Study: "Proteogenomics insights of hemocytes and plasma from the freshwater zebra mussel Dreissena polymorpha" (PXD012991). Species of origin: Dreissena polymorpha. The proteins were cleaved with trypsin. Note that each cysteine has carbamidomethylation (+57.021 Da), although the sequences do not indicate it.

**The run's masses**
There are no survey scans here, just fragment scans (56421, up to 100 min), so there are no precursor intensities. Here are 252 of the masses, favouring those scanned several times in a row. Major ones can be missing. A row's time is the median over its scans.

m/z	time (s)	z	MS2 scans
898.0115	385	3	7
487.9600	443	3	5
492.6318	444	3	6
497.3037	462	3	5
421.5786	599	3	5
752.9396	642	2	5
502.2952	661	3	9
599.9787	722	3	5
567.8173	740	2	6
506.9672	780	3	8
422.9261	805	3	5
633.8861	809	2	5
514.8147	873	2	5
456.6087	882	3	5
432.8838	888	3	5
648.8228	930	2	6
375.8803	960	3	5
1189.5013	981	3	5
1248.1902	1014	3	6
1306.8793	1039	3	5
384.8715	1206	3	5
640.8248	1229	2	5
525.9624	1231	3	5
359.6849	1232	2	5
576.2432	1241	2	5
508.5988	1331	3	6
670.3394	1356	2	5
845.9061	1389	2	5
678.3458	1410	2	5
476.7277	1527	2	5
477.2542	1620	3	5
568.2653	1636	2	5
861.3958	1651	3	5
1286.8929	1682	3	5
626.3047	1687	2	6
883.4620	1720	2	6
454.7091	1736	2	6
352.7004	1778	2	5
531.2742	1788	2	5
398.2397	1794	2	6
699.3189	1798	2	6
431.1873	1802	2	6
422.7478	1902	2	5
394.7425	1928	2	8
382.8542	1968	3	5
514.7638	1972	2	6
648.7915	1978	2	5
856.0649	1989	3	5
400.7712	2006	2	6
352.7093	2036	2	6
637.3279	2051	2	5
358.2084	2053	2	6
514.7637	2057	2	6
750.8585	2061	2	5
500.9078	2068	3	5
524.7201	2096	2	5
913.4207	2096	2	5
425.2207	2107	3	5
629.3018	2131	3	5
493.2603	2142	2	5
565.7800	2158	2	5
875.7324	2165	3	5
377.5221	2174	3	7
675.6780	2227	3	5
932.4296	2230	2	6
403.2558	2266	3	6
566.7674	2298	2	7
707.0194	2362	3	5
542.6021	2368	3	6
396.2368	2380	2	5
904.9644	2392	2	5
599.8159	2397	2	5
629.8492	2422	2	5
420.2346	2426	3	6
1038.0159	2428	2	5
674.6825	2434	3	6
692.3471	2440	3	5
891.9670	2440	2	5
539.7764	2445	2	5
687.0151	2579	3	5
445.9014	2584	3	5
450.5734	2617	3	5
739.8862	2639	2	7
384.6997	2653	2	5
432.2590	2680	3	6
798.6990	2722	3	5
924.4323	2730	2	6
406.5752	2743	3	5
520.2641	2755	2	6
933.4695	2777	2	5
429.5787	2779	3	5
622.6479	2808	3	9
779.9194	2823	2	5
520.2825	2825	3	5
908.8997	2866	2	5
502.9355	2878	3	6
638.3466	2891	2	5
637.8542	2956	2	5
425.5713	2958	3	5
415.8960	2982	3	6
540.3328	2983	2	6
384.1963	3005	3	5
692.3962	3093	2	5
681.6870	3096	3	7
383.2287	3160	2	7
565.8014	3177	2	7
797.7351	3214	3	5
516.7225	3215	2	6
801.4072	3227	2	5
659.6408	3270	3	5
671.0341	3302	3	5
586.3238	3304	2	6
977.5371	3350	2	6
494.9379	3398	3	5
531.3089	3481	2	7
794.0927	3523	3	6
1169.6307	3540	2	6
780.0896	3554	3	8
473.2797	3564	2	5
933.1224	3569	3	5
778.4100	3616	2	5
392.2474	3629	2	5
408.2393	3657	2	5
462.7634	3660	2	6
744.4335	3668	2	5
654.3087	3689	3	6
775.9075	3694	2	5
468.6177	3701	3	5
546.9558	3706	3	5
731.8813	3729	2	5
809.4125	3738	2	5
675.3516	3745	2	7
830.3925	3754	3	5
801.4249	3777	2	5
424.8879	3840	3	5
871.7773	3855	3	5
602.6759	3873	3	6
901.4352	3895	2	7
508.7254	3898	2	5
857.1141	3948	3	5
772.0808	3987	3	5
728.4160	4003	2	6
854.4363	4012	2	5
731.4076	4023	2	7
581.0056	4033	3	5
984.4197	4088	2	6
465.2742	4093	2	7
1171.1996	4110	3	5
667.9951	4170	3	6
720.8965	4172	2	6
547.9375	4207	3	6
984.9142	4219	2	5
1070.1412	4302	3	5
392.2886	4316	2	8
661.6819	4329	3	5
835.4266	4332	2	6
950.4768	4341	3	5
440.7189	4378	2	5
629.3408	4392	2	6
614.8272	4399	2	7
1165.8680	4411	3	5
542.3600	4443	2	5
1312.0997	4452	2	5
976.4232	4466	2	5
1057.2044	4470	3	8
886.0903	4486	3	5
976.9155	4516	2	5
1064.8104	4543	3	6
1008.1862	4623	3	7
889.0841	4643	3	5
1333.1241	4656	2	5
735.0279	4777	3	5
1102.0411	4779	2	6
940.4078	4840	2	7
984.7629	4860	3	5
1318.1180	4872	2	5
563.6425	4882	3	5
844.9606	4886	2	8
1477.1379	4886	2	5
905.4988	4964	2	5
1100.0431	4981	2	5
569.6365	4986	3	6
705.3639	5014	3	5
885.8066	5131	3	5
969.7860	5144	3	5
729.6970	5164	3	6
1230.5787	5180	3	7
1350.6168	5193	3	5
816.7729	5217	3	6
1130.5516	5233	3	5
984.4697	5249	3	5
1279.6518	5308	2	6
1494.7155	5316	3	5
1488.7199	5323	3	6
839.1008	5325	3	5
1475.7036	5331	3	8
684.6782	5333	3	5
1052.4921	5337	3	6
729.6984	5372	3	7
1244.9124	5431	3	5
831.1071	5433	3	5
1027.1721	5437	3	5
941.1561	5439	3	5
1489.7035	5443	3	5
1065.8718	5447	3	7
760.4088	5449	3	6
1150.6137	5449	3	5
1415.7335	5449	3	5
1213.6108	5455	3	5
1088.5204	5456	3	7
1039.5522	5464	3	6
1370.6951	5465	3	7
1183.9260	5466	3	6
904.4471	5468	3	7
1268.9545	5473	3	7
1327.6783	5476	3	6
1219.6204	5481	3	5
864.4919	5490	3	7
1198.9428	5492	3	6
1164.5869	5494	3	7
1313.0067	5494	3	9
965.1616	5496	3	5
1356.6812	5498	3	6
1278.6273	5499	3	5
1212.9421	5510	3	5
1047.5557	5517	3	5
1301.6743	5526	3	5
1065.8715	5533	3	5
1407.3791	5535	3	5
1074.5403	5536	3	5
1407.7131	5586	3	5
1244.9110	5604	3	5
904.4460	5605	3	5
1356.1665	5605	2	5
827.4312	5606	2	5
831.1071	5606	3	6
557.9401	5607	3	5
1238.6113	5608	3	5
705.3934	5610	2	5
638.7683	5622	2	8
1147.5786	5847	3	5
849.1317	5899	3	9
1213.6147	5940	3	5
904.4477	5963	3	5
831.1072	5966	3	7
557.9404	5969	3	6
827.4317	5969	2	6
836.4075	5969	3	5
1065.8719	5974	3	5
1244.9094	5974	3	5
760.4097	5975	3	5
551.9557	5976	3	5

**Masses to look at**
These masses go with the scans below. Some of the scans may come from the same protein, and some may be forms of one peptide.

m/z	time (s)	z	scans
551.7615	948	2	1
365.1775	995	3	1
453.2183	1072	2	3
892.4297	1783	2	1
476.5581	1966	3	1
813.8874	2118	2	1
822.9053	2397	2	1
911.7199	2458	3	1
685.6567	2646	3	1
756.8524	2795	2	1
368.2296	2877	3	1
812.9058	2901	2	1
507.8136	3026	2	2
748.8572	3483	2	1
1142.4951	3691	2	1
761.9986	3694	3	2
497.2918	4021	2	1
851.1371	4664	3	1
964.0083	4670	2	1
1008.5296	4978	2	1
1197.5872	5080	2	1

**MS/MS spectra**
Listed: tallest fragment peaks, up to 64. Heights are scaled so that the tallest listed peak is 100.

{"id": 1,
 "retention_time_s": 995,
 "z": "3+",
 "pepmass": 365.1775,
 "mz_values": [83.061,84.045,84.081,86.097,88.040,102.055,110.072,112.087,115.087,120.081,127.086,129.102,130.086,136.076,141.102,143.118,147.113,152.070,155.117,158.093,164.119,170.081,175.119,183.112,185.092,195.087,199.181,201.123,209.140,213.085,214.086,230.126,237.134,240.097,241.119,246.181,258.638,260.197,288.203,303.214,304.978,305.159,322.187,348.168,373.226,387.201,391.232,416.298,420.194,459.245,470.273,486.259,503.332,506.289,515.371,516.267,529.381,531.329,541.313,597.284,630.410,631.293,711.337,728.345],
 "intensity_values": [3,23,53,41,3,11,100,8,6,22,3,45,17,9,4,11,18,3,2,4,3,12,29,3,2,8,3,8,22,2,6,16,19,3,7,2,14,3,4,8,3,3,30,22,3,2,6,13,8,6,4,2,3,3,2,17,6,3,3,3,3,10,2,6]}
Interpreted peaks: y1 +R = 175.119 | y2 +F = 322.187 | y3 +H = 459.245 | y3++ = 230.126 | y4 +G = 516.267 | y4++ = 258.638 | y5 +D = 631.293 | y6 +P = 728.345 | b2 +HV = 237.134 | y1-NH3 = 158.093 | y2-NH3 = 305.159 | y7-H2O++ = 420.194 | b3-H2O = 348.168 | a2 = 209.140 | PD-CO internal = 185.092 | GH internal = 195.087 | PD internal = 213.085 | imm(E-H2O) = 84.045 | imm(D) = 88.040 | imm(E) = 102.055 | imm(H) = 110.072 | imm(R-NH3) = 112.087 | imm(F) = 120.081
Peptide call: HVEPDGHFR - secure
Protein: Neurobeachin (DPMN_159524, A0A9D4IQR6)

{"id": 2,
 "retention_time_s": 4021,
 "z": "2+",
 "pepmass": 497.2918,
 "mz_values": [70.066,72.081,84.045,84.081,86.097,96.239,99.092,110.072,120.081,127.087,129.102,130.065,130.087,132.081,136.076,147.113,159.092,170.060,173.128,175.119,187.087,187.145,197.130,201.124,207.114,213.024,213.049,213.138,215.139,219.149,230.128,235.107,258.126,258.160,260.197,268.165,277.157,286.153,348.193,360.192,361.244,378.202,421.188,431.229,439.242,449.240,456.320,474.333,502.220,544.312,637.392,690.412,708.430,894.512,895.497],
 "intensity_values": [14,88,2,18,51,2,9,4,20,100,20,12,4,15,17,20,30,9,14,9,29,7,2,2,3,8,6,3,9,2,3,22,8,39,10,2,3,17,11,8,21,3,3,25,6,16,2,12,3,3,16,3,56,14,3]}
Interpreted peaks: y1 +K = 147.113 | y2 +I = 260.197 | y3 +T = 361.244 | y4 +L = 474.333 | y5 +Y = 637.392 | y6 +A = 708.430 | y7 +W = 894.512 | b2 +VW = 286.153 | y1-H2O = 129.102 | y1-NH3 = 130.087 | y4-H2O = 456.320 | y6-H2O = 690.412 | y7-NH3++ = 439.242 | a2 = 258.160 | LT-CO internal = 187.145 | LT-H2O internal = 197.130 | AY-CO internal = 207.114 | LT internal = 215.139 | WA-CO internal = 230.128 | AY internal = 235.107 | WA internal = 258.126 | YL internal = 277.157 | AYL internal = 348.193 | YLT-H2O internal = 360.192 | YLT internal = 378.202 | WAY internal = 421.188 | AYLT internal = 449.240 | imm(V) = 72.081 | imm(K-NH3) = 84.081 | imm(L/I) = 86.097 | imm(Y) = 136.076 | imm(W) = 159.092
Peptide call: VWAYLTIK - secure
Protein: Uncharacterized protein (DPMN_117771, A0A9D4JPL9)

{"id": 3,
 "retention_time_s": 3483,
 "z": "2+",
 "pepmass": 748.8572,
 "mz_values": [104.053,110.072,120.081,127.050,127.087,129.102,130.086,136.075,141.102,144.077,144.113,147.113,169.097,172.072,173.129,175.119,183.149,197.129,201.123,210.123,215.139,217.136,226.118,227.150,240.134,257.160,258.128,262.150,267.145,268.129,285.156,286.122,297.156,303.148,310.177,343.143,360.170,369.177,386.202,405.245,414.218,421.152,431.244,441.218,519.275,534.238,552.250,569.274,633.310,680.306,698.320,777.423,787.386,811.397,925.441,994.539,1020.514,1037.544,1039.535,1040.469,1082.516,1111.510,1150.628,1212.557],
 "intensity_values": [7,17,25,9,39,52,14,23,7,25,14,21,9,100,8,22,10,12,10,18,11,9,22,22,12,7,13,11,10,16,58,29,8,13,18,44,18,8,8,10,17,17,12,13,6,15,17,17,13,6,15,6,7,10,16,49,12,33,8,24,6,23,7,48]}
Interpreted peaks: y1 +K = 147.113 | y2 +Y = 310.177 | y3 +M = 441.218 | y4 +Q = 569.274 | y5 +E = 698.320 | y6 +L = 811.397 | y7 +N = 925.441 | y8 +D = 1040.469 | y9 +A = 1111.510 | y10 +T = 1212.557 | b2 +NG = 172.072 | b3 +I = 285.156 | b4 +T = 386.202 | y1-H2O = 129.102 | y1-NH3 = 130.086 | y4-NH3 = 552.250 | y5-H2O = 680.306 | b3-H2O = 267.145 | b3-NH3 = 268.129 | b4-NH3 = 369.177 | a2 = 144.077 | a3 = 257.160 | IT-H2O internal = 197.129 | IT internal = 215.139 | imm(M) = 104.053 | imm(Y) = 136.075
Peptide call: NGITADNLEQMYK - secure
Protein: Large ribosomal subunit protein uL18 (DPMN_151457, A0A9D4J6Z2)

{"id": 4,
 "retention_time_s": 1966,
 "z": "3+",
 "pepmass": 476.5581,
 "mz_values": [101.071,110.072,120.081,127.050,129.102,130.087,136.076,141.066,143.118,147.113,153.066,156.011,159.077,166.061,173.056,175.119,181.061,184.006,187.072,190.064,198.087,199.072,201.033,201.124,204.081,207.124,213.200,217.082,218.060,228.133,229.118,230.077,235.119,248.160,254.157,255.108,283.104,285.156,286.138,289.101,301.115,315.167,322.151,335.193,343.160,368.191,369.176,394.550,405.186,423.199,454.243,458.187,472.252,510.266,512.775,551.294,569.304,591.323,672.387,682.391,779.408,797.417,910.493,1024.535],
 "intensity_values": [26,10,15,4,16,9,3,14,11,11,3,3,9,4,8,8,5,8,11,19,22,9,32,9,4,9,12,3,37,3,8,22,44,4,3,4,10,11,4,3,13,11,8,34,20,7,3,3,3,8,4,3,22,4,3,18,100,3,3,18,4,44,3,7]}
Interpreted peaks: y1 +K = 147.113 | y2 +T = 248.160 | y3 +S = 335.193 | y4 +H = 472.252 | y5 +P = 569.304 | y5++ = 285.156 | y6 +I = 682.391 | y7 +D = 797.417 | y8 +I = 910.493 | y10 +GG = 1024.535 | y10++ = 512.775 | b2 +GC = 218.060 | y1-H2O = 129.102 | y1-NH3 = 130.087 | y4-H2O = 454.243 | y5-H2O = 551.294 | y7-H2O = 779.408 | a2 = 190.064 | AD-CO internal = 159.077 | DG internal = 173.056 | AD internal = 187.072 | ID-CO internal = 201.124 | PH-CO internal = 207.124 | GGI internal = 228.133 | ID internal = 229.118 | DGG internal = 230.077 | PH internal = 235.119 | GID internal = 286.138 | ADGG internal = 301.115 | PHS internal = 322.151 | DGGI internal = 343.160 | PHST internal = 423.199 | imm(H) = 110.072
Peptide call: GCADGGIDIPHSTK - secure
Protein: Large ribosomal subunit protein uL18 (DPMN_151457, A0A9D4J6Z2)

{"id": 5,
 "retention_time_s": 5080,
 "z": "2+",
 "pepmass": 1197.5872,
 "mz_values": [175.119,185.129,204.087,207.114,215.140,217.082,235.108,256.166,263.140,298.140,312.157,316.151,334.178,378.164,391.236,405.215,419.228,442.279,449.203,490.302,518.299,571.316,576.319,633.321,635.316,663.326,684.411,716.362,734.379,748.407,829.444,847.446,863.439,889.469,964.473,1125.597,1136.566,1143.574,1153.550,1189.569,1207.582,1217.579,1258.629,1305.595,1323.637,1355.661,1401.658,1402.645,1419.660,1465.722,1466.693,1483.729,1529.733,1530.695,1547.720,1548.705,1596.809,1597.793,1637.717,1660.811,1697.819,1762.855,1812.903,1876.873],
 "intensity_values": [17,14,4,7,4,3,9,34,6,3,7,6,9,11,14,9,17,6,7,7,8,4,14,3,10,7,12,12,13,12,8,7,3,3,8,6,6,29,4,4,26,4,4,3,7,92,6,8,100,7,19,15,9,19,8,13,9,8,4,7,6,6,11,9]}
Interpreted peaks: y1 +R = 175.119 | y5 = 635.316 | y6 +I = 748.407 | y7 +D = 863.439 | y8 +T = 964.473 | y10 +GW = 1207.582 | y12 +PD = 1419.660 | y13 +Q = 1547.720 | y14 +L = 1660.811 | y16 +DT = 1876.873 | b2 +AL = 185.129 | b3 +A = 256.166 | b4 +Y = 419.228 | b5 +V = 518.299 | b6 +D = 633.321 | b7 +T = 734.379 | b8 +L = 847.446 | y4-CH4SO = 442.279 | y10-CH4SO = 1143.574 | y10-H2O = 1189.569 | y11-NH3 = 1305.595 | y12-CH4SO = 1355.661 | y12-H2O = 1401.658 | y12-NH3 = 1402.645 | y13-CH4SO = 1483.729 | y13-H2O = 1529.733 | y13-NH3 = 1530.695 | y14-CH4SO = 1596.809 | y20-NH3++ = 1153.550 | b7-H2O = 716.362 | b8-H2O = 829.444 | a4 = 391.236 | a5 = 490.302 | AY-CO internal = 207.114 | TL internal = 215.140 | DT internal = 217.082 | AY internal = 235.108 | YV internal = 263.140 | VDT-H2O internal = 298.140 | VDT internal = 316.151 | AYV internal = 334.178 | YVD internal = 378.164 | AYVD internal = 449.203
Peptide call: ALAYVDTLQPDGWTDIEM[Oxidation]ALR - secure
Protein: Uncharacterized protein (DPMN_117771, A0A9D4JPL9)

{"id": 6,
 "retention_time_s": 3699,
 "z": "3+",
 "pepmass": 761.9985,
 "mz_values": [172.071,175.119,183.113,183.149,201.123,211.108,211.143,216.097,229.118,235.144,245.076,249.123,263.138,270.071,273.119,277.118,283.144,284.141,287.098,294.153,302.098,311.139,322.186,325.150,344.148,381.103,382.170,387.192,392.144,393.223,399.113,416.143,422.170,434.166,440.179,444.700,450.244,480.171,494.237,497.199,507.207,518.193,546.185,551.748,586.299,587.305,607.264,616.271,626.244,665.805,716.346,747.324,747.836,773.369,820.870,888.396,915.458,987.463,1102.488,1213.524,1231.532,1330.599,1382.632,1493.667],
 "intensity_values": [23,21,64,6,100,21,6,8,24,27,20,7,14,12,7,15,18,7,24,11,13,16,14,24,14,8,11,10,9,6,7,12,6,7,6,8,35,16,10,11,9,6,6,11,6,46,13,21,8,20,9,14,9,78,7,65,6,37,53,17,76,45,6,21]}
Interpreted peaks: y1 +R = 175.119 | y2 +F = 322.186 | y3 +A = 393.223 | y4 +G = 450.244 | y5 +H = 587.305 | y5++ = 294.153 | y6 +E = 716.346 | y7 +G = 773.369 | y7++ = 387.192 | y8 +D = 888.396 | y8++ = 444.700 | y9 +V = 987.463 | y9++ = 494.237 | y10 +D = 1102.488 | y10++ = 551.748 | y11 +E = 1231.532 | y11++ = 616.271 | y12 +V = 1330.599 | y12++ = 665.805 | y13 +Y = 1493.667 | y14++ +F = 820.870 | b2 +EV = 229.118 | y11-H2O = 1213.524 | y11-H2O++ = 607.264 | b2-H2O = 211.108 | b3-H2O = 325.150 | b4-H2O = 382.170 | b5-H2O = 497.199 | b6-H2O = 626.244 | a2 = 201.123 | NG internal = 172.071 | YV-CO internal = 235.144 | DE internal = 245.076 | EF-CO internal = 249.123 | YV internal = 263.138 | EF internal = 277.118 | FY-CO internal = 283.144 | NGD internal = 287.098 | GDE internal = 302.098 | FY internal = 311.139 | DEF internal = 392.144 | NGDE internal = 416.143 | EFY-H2O internal = 422.170 | EFY internal = 440.179 | YVED internal = 507.207
Peptide call: EVNGDEFYVEDVDGEHGAFR - secure
Protein: Large ribosomal subunit protein uL18 (DPMN_151457, A0A9D4J6Z2)

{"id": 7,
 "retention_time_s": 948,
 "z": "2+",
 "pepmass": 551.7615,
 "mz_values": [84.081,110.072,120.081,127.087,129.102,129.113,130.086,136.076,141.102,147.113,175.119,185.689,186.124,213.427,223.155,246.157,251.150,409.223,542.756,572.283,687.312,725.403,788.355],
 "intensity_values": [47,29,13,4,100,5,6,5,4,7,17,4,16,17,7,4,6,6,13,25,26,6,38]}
Interpreted peaks: y1 +R = 175.119 | y2 +A = 246.157 | y3 +Y = 409.223 | y4 +Y = 572.283 | y5 +D = 687.312 | y6 +T = 788.355 | parent-H2O++ = 542.756 | imm(K-NH3) = 84.081 | imm(R) = 129.113 | imm(Y) = 136.076
Peptide call: EGKTDYYAR - secure
Protein: Large ribosomal subunit protein uL18 (DPMN_151457, A0A9D4J6Z2)

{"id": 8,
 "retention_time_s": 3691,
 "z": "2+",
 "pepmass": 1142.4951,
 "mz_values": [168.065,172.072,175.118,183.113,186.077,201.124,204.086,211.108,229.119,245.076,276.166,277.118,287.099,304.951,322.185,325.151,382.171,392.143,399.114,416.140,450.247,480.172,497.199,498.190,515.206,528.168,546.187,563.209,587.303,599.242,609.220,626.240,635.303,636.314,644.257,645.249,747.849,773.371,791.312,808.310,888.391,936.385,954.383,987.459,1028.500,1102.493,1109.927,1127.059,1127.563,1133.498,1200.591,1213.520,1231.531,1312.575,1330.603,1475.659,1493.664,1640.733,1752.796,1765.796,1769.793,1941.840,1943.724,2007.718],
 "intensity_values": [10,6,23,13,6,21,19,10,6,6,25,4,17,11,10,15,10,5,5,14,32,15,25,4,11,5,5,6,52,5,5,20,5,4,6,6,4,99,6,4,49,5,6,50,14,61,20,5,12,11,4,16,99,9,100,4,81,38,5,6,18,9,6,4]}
The same neutral mass as scan 6, in a different charge state and at about the same time. Recurring here: that scan's y5, y7, y8, y9, y10, y11, y12 and y13.
Interpreted peaks: y1 +R = 175.118 | y2 +F = 322.185 | y4 +GA = 450.247 | y5 +H = 587.303 | y7 +GE = 773.371 | y8 +D = 888.391 | y9 +V = 987.459 | y10 +D = 1102.493 | y11 +E = 1231.531 | y12 +V = 1330.603 | y13 +Y = 1493.664 | y14 +F = 1640.733 | y15 +E = 1769.793 | y17 +GD = 1941.840 | b2 +EV = 229.119 | b5 +NGD = 515.206 | b6 +E = 644.257 | b7 +F = 791.312 | b8 +Y = 954.383 | y11-H2O = 1213.520 | y12-H2O = 1312.575 | y13-H2O = 1475.659 | b2-H2O = 211.108 | b3-H2O = 325.151 | b4-H2O = 382.171 | b5-H2O = 497.199 | b5-NH3 = 498.190 | b6-H2O = 626.240 | b8-H2O = 936.385 | a2 = 201.124 | parent-H2O++ = 1133.498 | NG internal = 172.072 | DE internal = 245.076 | EF internal = 277.118 | NGD internal = 287.099 | DEF internal = 392.143 | NGDE internal = 416.140
Peptide call: EVNGDEFYVEDVDGEHGAFR - secure
Protein: Large ribosomal subunit protein uL18 (DPMN_151457, A0A9D4J6Z2)

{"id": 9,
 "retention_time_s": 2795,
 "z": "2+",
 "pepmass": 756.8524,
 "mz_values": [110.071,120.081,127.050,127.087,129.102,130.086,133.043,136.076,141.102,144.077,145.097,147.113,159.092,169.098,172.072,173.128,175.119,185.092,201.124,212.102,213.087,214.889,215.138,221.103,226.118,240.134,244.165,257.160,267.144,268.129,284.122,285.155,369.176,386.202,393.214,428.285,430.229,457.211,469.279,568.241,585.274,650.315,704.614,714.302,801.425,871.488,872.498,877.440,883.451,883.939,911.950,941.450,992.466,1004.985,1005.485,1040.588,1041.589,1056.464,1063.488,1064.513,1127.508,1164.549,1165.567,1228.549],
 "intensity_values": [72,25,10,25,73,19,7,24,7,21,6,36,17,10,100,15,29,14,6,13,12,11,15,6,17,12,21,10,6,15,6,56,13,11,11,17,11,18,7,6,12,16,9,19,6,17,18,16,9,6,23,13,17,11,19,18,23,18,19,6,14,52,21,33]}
Against scan 3, this peptide measures about 15.99 Da heavier. The peaks in common include scan 3's b2, b3, b4 and y1. Shifted by that mass: scan 3's y3 to 457.211, y4 to 585.274, y8 to 1056.464, y9 to 1127.508, y10 to 1228.549.
Interpreted peaks: y1 +K = 147.113 | y3 +M[Oxidation]Y = 457.211 | y4 +Q = 585.274 | y8 = 1056.464 | y9 +A = 1127.508 | y10 +T = 1228.549 | b2 +NG = 172.072 | b3 +I = 285.155 | b4 +T = 386.202 | y1-H2O = 129.102 | y1-NH3 = 130.086 | y3-CH4SO = 393.214 | y4-NH3 = 568.241 | y5-CH4SO = 650.315 | y7-CH4SO = 877.440 | y8-CH4SO = 992.466 | y10-CH4SO = 1164.549 | b3-H2O = 267.144 | b3-NH3 = 268.129 | b4-NH3 = 369.176 | a2 = 144.077 | a3 = 257.160 | imm(Y) = 136.076
Peptide call: NGITADNLEQM[Oxidation]YK - secure
Protein: Large ribosomal subunit protein uL18 (DPMN_151457, A0A9D4J6Z2)

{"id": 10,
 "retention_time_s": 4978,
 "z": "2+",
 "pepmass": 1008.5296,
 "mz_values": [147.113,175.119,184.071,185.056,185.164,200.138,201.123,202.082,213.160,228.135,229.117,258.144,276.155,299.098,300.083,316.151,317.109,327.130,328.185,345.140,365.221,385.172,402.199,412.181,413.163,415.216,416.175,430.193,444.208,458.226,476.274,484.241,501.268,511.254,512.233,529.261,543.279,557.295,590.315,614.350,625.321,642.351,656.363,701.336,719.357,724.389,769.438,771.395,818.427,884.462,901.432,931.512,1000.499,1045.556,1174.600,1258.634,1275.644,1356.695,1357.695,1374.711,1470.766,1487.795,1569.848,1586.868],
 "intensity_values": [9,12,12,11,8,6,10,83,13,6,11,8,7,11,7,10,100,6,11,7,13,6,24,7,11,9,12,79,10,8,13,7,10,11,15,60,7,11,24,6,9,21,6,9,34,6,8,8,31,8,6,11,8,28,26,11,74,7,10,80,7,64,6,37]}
Interpreted peaks: y1 +K = 147.113 | y2 +E = 276.155 | y4 +TV = 476.274 | y5 +N = 590.315 | y6 +E = 719.357 | y7 +V = 818.427 | y8 +I = 931.512 | y9 +N = 1045.556 | y10 +E = 1174.600 | y11 +T = 1275.644 | y12 +V = 1374.711 | y13 +I = 1487.795 | y14 +V = 1586.868 | b2 +NS = 202.082 | b3 +D = 317.109 | b4 +I = 430.193 | b5 +V = 529.261 | b6 +I = 642.351 | y2-H2O = 258.144 | y12-H2O = 1356.695 | y12-NH3 = 1357.695 | y13-NH3 = 1470.766 | y14-NH3 = 1569.848 | b2-H2O = 184.071 | b2-NH3 = 185.056 | b3-H2O = 299.098 | b3-NH3 = 300.083 | b4-H2O = 412.181 | b4-NH3 = 413.163 | b5-H2O = 511.254 | b5-NH3 = 512.233 | b6-NH3 = 625.321 | b7-NH3 = 724.389 | a4 = 402.199 | a5 = 501.268 | a6 = 614.350 | IV-CO internal = 185.164 | NI-CO internal = 200.138 | VT internal = 201.123 | IV internal = 213.160 | NI internal = 228.135 | DI internal = 229.117 | SDI internal = 316.151 | TEN-H2O internal = 327.130 | DIV internal = 328.185 | TEN internal = 345.140 | SDIV internal = 415.216 | VTEN internal = 444.208 | TENI internal = 458.226
Peptide call: NSDIVIVTENIVENTVEK - secure
Protein: Uncharacterized protein (DPMN_117771, A0A9D4JPL9)

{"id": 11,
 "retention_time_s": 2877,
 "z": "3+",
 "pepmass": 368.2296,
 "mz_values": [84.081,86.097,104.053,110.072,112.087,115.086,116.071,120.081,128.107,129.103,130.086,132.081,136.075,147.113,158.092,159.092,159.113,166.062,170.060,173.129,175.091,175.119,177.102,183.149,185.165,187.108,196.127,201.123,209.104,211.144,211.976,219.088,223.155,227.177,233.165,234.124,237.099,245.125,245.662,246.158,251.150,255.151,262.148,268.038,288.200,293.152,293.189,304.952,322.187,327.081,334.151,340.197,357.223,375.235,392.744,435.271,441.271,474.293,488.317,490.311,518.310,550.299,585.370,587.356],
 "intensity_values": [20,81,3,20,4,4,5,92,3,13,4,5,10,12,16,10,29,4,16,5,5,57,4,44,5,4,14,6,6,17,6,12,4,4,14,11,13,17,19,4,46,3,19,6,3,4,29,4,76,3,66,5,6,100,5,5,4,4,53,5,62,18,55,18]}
Interpreted peaks: y1 +R = 175.119 | y2 +S = 262.148 | y3 +L = 375.235 | y4 +I = 488.317 | y5 +P = 585.370 | y5++ = 293.189 | b2 +LH = 251.150 | b3 +A = 322.187 | b5 +PV = 518.310 | y1-NH3 = 158.092 | y2-NH3 = 245.125 | y3-H2O = 357.223 | a2 = 223.155 | a5 = 490.311 | LS-CO internal = 173.129 | PI-CO internal = 183.149 | LS internal = 201.123 | HA internal = 209.104 | PI internal = 211.144 | IL internal = 227.177 | imm(L/I) = 86.097 | imm(H) = 110.072 | imm(R-NH3) = 112.087
Peptide call: LHAPVPILSR - secure
Protein: Cytochrome P450 (DPMN_043172, A0A9D4HZE7)

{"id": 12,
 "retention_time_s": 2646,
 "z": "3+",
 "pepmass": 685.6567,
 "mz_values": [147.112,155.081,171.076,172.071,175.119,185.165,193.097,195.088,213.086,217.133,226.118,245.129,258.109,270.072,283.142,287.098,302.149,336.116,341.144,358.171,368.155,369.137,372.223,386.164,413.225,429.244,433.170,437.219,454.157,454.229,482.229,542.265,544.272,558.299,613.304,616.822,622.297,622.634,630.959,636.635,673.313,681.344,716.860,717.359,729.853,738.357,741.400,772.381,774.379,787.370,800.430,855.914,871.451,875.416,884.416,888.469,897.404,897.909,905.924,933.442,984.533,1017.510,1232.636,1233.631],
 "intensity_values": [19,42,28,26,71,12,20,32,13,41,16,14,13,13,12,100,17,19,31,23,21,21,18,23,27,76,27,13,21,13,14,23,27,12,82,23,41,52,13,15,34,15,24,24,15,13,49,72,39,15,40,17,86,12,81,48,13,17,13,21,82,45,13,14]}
Interpreted peaks: -
Peptide call: no reliable match

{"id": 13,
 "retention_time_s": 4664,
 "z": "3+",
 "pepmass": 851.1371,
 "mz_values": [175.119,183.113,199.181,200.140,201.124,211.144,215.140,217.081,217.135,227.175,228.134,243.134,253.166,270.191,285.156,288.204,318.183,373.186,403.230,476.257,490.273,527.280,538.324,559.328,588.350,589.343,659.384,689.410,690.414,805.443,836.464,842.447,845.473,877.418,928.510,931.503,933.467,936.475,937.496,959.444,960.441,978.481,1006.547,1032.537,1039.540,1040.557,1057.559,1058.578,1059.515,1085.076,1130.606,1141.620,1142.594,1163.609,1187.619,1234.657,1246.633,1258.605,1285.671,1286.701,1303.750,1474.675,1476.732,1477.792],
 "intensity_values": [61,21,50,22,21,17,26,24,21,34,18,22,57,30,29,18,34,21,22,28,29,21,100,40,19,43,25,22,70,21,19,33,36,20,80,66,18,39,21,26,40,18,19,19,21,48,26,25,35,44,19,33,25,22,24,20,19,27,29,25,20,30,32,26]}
Interpreted peaks: y1 +R = 175.119 | y6 = 690.414 | y7 +D = 805.443 | y7++ = 403.230 | y8 +M = 936.475 | y10 +NI = 1163.609 | y11 +A = 1234.657 | y19++ = 1085.076 | y20++ +I = 1141.620 | b2 +LR = 270.191 | b9++ = 538.324 | b11++ +IE = 659.384 | b16++ = 931.503 | y5-H2O = 559.328 | y9-NH3 = 1032.537 | b2-NH3 = 253.166 | parent-NH3+++ = 845.473
Peptide call: LRIPPLRNDIEANIMDLSTITR - probable
Protein: Uncharacterized protein (DPMN_117771, A0A9D4JPL9)

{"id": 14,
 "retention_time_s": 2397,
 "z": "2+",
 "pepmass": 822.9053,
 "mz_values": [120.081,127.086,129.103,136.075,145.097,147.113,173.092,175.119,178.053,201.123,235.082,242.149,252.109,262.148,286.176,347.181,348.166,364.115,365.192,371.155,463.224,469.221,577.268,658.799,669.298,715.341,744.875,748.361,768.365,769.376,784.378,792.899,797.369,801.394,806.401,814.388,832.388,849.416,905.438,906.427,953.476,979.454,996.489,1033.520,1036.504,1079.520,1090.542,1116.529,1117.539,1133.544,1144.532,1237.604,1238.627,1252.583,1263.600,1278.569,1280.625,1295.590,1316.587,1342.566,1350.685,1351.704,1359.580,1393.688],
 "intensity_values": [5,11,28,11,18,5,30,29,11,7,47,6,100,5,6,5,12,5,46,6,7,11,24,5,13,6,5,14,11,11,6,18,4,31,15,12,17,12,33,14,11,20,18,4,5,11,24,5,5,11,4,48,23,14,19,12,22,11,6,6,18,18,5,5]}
Interpreted peaks: y1 +R = 175.119 | y3 +YM = 469.221 | y5 +AE = 669.298 | y6 +V = 768.365 | y7 +H = 905.438 | y9 +GK[Carbamyl] = 1133.544 | y10 +F = 1280.625 | y11 +I = 1393.688 | b2 +NH = 252.109 | b3 +I = 365.192 | y9-NH3 = 1116.529 | y10-NH3 = 1263.600 | b2-NH3 = 235.082 | b3-H2O = 347.181 | b3-NH3 = 348.166 | parent-NH3++ = 814.388 | imm(F) = 120.081 | imm(Y) = 136.075 | y9-NH3 M+1 = 1117.539
Peptide call: NHIFGK[Carbamyl]HVAEYMR - uncertain
Protein: Large ribosomal subunit protein uL18 (DPMN_151457, A0A9D4J6Z2), if the peptide is right

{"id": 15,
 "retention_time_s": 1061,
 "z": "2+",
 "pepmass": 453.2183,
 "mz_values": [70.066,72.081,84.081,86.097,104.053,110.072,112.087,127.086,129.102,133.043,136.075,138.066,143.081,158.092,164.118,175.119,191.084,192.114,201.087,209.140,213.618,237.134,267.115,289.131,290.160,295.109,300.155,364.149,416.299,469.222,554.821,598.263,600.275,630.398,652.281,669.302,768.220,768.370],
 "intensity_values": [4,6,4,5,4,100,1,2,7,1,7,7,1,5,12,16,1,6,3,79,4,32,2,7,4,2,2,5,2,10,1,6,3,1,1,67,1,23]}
Interpreted peaks: y1 +R = 175.119 | y3 +YM = 469.222 | y4 +E = 598.263 | y5 +A = 669.302 | y6 +V = 768.370 | b2 +HV = 237.134 | b5 +AEY = 600.275 | y1-NH3 = 158.092 | y2-NH3 = 289.131 | y5-NH3 = 652.281 | b3-H2O = 290.160 | a2 = 209.140 | AE internal = 201.087 | YM-CO internal = 267.115 | YM internal = 295.109 | VAE internal = 300.155 | AEY internal = 364.149 | imm(V) = 72.081 | imm(M) = 104.053 | imm(H) = 110.072 | imm(R-NH3) = 112.087 | imm(Y) = 136.075
Peptide call: HVAEYMR - secure
Protein: Large ribosomal subunit protein uL18 (DPMN_151457, A0A9D4J6Z2)

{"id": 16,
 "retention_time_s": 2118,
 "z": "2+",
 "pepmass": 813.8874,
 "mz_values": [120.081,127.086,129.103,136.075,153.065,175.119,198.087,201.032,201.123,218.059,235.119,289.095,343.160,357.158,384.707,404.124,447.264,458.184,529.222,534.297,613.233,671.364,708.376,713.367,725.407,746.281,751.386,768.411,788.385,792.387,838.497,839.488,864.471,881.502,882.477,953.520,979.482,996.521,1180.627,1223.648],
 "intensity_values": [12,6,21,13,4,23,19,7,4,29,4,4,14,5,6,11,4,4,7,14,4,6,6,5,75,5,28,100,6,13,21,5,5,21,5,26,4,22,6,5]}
Against scan 4, the neutral mass is about 199.11 Da heavier. Recurring here: that scan's b2. Moved by the same mass: that scan's y2 to 447.264 (y3 here), y3 to 534.297 (y4 here), y4 to 671.364 (y5 here), y5 to 768.411 (y6 here), y6 to 881.502 (y7 here).
Interpreted peaks: y1 +R = 175.119 | y3 +TK[Carbamyl] = 447.264 | y4 +S = 534.297 | y5 +H = 671.364 | y6 +P = 768.411 | y7 +I = 881.502 | y8 +D = 996.521 | y11 +GGI = 1223.648 | b2 +GC = 218.059 | b3 +A = 289.095 | b4 +D = 404.124 | b8 = 746.281 | y6-NH3 = 751.386 | y7-NH3 = 864.471 | y8-NH3 = 979.482 | b7-H2O = 613.233 | PH internal = 235.119 | DGGI internal = 343.160
Peptide call: GCADGGIDIPHSTK[Carbamyl]R - probable
Protein: Large ribosomal subunit protein uL18 (DPMN_151457, A0A9D4J6Z2)

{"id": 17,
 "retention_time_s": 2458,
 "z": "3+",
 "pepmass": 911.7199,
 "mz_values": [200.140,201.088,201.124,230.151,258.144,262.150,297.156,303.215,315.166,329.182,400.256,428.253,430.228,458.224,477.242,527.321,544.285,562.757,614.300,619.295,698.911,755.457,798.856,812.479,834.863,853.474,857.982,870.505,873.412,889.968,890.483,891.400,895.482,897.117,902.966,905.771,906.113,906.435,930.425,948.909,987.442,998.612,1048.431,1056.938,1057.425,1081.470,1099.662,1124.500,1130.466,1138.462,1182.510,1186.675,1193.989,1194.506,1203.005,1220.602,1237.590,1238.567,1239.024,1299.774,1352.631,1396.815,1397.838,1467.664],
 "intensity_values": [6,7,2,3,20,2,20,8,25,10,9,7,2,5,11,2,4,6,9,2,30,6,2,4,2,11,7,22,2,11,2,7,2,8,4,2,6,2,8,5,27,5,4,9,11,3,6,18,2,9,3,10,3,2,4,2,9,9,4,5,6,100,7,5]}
Interpreted peaks: y2 +SR = 262.150 | y4 +SQ = 477.242 | y5 +H = 614.300 | y7 +MQ = 873.412 | y8 +G = 930.425 | y9 +G = 987.442 | y10 +H = 1124.500 | y10++ = 562.757 | y11 +L = 1237.590 | y11++ = 619.295 | y12 +D = 1352.631 | y13 +D = 1467.664 | y14++ +E = 798.856 | y16++ +NA = 891.400 | y17++ +D = 948.909 | y19++ +SE = 1056.938 | y20++ +Y = 1138.462 | y21++ +E = 1203.005 | b3 +SGI = 258.144 | b4 +A = 329.182 | b5 +E = 458.224 | y21-H2O++ = 1193.989 | b10-H2O = 1048.431 | a3 = 230.151 | a5 = 430.228
Peptide call: SGIAEYSEDNAEDDLHGGMQHSQSR - secure
Protein: Uncharacterized protein (DPMN_117771, A0A9D4JPL9)

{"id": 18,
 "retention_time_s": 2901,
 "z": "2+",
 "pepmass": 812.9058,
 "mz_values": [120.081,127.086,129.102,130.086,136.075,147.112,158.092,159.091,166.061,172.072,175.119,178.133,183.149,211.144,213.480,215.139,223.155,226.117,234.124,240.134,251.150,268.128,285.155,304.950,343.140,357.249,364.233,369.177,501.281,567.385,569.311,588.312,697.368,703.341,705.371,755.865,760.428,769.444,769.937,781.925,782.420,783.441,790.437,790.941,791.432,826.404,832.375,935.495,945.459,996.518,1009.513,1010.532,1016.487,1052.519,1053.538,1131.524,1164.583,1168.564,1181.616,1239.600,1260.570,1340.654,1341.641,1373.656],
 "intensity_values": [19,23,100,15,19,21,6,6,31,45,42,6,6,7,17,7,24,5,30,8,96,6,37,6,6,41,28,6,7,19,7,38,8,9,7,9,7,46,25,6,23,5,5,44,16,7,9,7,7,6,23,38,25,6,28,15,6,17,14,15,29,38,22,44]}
Relative to scan 3, this peptide measures about 128.10 Da heavier. Shared peaks include that scan's b2, b3 and y1. Moved by the same mass: that scan's y3 to 569.311 (y4 here), y4 to 697.368 (y5 here), y5 to 826.404 (y6 here), y7 to 1053.538 (y8 here), y8 to 1168.564 (y9 here).
Interpreted peaks: y1 +K = 147.112 | y4 +MYK = 569.311 | y5 +Q = 697.368 | y6 +E = 826.404 | y8 +NL = 1053.538 | y9 +D = 1168.564 | y10 +A = 1239.600 | y11 +T = 1340.654 | b2 +NG = 172.072 | b3 +I = 285.155 | y1-H2O = 129.102 | y1-NH3 = 130.086 | b3-NH3 = 268.128 | b4-NH3 = 369.177 | imm(Y) = 136.075
Peptide call: NGITADNLEQMYKK - secure
Protein: Large ribosomal subunit protein uL18 (DPMN_151457, A0A9D4J6Z2)

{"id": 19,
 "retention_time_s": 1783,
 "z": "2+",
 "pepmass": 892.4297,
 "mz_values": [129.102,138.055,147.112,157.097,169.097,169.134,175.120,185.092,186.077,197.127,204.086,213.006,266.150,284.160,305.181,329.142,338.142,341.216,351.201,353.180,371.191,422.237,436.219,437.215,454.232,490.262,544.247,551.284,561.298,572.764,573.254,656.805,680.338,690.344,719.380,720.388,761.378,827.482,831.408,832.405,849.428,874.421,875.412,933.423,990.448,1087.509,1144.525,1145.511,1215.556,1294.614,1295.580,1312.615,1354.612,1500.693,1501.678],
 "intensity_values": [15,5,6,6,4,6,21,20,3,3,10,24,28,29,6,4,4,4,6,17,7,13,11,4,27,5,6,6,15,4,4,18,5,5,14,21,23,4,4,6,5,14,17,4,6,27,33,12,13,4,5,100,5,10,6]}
Interpreted peaks: y1 +K = 147.112 | y3 +SA = 305.181 | y5 +GQ = 490.262 | y6 +A = 561.298 | y7 +E = 690.344 | y8 +A = 761.378 | y10 +GD = 933.423 | y11 +G = 990.448 | y12 +P = 1087.509 | y12++ = 544.247 | y13 +G = 1144.525 | y13++ = 572.764 | y14 +A = 1215.556 | y15 +P = 1312.615 | y15++ = 656.805 | y17 +ST = 1500.693 | b2 +SP = 185.092 | b3 +V = 284.160 | b4 +S = 371.191 | y1-H2O = 129.102 | y15-NH3 = 1295.580 | b3-H2O = 266.150 | b4-H2O = 353.180 | b5-H2O = 454.232 | b6-H2O = 551.284 | a2 = 157.097 | PA internal = 169.097 | PV-CO internal = 169.134 | PV internal = 197.127 | AEAG internal = 329.142 | PAGPGG internal = 437.215
Peptide call: SPVSTPAGPGGDAEAGQSAK - secure
Protein: peptidylprolyl isomerase (DPMN_113710, A0A9D4KHZ7)

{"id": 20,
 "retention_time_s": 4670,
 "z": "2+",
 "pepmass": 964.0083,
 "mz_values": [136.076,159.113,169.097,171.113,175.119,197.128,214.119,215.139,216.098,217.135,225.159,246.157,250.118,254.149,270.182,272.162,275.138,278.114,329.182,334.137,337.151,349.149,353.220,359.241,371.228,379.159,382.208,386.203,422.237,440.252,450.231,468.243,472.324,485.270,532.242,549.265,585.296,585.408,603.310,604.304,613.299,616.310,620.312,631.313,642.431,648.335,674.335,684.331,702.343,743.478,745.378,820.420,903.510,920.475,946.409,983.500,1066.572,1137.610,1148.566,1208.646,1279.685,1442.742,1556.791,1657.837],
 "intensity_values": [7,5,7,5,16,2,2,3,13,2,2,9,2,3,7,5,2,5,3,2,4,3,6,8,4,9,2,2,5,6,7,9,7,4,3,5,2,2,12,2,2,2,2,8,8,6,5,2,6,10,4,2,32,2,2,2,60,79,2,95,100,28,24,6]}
Interpreted peaks: y1 +R = 175.119 | y2 +A = 246.157 | y3 +I = 359.241 | y4 +L = 472.324 | y5 +L = 585.408 | y6 +G = 642.431 | y7 +T = 743.478 | y8 +C = 903.510 | y9 +Y = 1066.572 | y10 +A = 1137.610 | y11 +A = 1208.646 | y12 +A = 1279.685 | y13 +Y = 1442.742 | y14 +N = 1556.791 | y15 +T = 1657.837 | b3 +VGL = 270.182 | b4 +T = 371.228 | b5 +N = 485.270 | b6 +Y = 648.335 | y15-H2O++ = 820.420 | b4-H2O = 353.220 | b5-NH3 = 468.243 | b6-NH3 = 631.313 | b7-NH3 = 702.343 | GL internal = 171.113 | LT-H2O internal = 197.128 | AAA internal = 214.119 | LT internal = 215.139 | TN internal = 216.098 | NY-CO internal = 250.118 | GLT-H2O internal = 254.149 | GLT internal = 272.162 | NY internal = 278.114 | LTN internal = 329.182 | NYA internal = 349.149 | TNY internal = 379.159 | GLTN internal = 386.203 | imm(Y) = 136.076
Peptide call: VGLTNYAAAYCTGLLIAR - secure
Protein: Large ribosomal subunit protein uL18 (DPMN_151457, A0A9D4J6Z2)

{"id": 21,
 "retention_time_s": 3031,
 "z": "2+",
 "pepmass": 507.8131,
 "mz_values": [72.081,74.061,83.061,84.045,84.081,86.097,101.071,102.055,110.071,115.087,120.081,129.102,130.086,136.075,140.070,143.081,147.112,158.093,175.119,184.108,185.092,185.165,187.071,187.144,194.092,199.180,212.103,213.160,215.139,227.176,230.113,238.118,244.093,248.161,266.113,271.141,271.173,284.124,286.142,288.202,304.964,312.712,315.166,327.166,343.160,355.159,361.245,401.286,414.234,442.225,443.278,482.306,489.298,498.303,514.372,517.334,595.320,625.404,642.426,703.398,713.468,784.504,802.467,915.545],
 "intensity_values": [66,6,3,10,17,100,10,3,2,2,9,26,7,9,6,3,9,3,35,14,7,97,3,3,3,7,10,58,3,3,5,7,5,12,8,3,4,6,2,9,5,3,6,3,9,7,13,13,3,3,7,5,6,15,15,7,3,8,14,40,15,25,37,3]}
Interpreted peaks: y1 +R = 175.119 | y2 +L = 288.202 | y3 +I = 401.286 | y4 +L = 514.372 | y5 +Q = 642.426 | y6 +A = 713.468 | y7 +A = 784.504 | y8++ +T = 443.278 | b2 +QT = 230.113 | y1-NH3 = 158.093 | y2-NH3 = 271.173 | y5-NH3 = 625.404 | b2-H2O = 212.103 | b3-NH3 = 284.124 | b4-NH3 = 355.159 | b6-H2O = 595.320 | a1 = 101.071 | parent-H2O++ = 498.303 | AAQ internal = 271.141 | imm(T) = 74.061 | imm(Q-NH3) = 84.045 | imm(L/I) = 86.097
Peptide call: QTAAQLILR picked at isotope +1 - probable
Protein: Histone H2A (DPMN_026831, A0A9D4LTB6)

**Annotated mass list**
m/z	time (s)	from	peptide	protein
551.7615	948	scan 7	EGKTDYYAR	Large ribosomal subunit protein uL18 (A0A9D4J6Z2)
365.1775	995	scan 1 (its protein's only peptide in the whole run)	HVEPDGHFR	Neurobeachin (A0A9D4IQR6) (rests on one peptide)
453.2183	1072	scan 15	HVAEYMR	Large ribosomal subunit protein uL18 (A0A9D4J6Z2)
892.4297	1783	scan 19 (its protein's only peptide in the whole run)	SPVSTPAGPGGDAEAGQSAK	peptidylprolyl isomerase (A0A9D4KHZ7) (rests on one peptide)
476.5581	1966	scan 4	GCADGGIDIPHSTK	Large ribosomal subunit protein uL18 (A0A9D4J6Z2)
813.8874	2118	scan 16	GCADGGIDIPHSTK[Carbamyl]R	Large ribosomal subunit protein uL18 (A0A9D4J6Z2)
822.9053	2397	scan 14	NHIFGK[Carbamyl]HVAEYMR (uncertain)	Large ribosomal subunit protein uL18 (A0A9D4J6Z2), if the peptide is right
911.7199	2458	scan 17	SGIAEYSEDNAEDDLHGGMQHSQSR	Uncharacterized protein (A0A9D4JPL9)
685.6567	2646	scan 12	unlabelled	-
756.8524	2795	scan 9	NGITADNLEQM[Oxidation]YK	Large ribosomal subunit protein uL18 (A0A9D4J6Z2)
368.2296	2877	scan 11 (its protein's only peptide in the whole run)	LHAPVPILSR	Cytochrome P450 (A0A9D4HZE7) (rests on one peptide)
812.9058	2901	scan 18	NGITADNLEQMYKK	Large ribosomal subunit protein uL18 (A0A9D4J6Z2)
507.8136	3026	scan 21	QTAAQLILR picked at isotope +1	Histone H2A (A0A9D4LTB6)
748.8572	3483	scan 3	NGITADNLEQMYK	Large ribosomal subunit protein uL18 (A0A9D4J6Z2)
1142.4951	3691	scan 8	EVNGDEFYVEDVDGEHGAFR	Large ribosomal subunit protein uL18 (A0A9D4J6Z2)
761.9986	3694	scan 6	EVNGDEFYVEDVDGEHGAFR	Large ribosomal subunit protein uL18 (A0A9D4J6Z2)
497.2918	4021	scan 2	VWAYLTIK	Uncharacterized protein (A0A9D4JPL9)
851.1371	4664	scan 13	LRIPPLRNDIEANIMDLSTITR	Uncharacterized protein (A0A9D4JPL9)
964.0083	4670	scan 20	VGLTNYAAAYCTGLLIAR	Large ribosomal subunit protein uL18 (A0A9D4J6Z2)
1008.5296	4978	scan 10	NSDIVIVTENIVENTVEK	Uncharacterized protein (A0A9D4JPL9)
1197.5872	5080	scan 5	ALAYVDTLQPDGWTDIEM[Oxidation]ALR	Uncharacterized protein (A0A9D4JPL9)

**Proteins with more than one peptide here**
- Scans 2, 5, 10, 13 and 17: 5 peptides of Uncharacterized protein (DPMN_117771, A0A9D4JPL9). These scans cover residues 183-204, 337-357, 520-537, 551-558 and 605-629 of its 884 residues.
- Scans 3, 4, 6, 7, 8, 9, 15, 16, 18 and 20: 8 peptides of Large ribosomal subunit protein uL18 (DPMN_151457, A0A9D4J6Z2). These scans cover residues 25-33, 90-107, 124-143, 165-179, 203-209 and 229-242 of its 299 residues. Scan 14 may belong here too.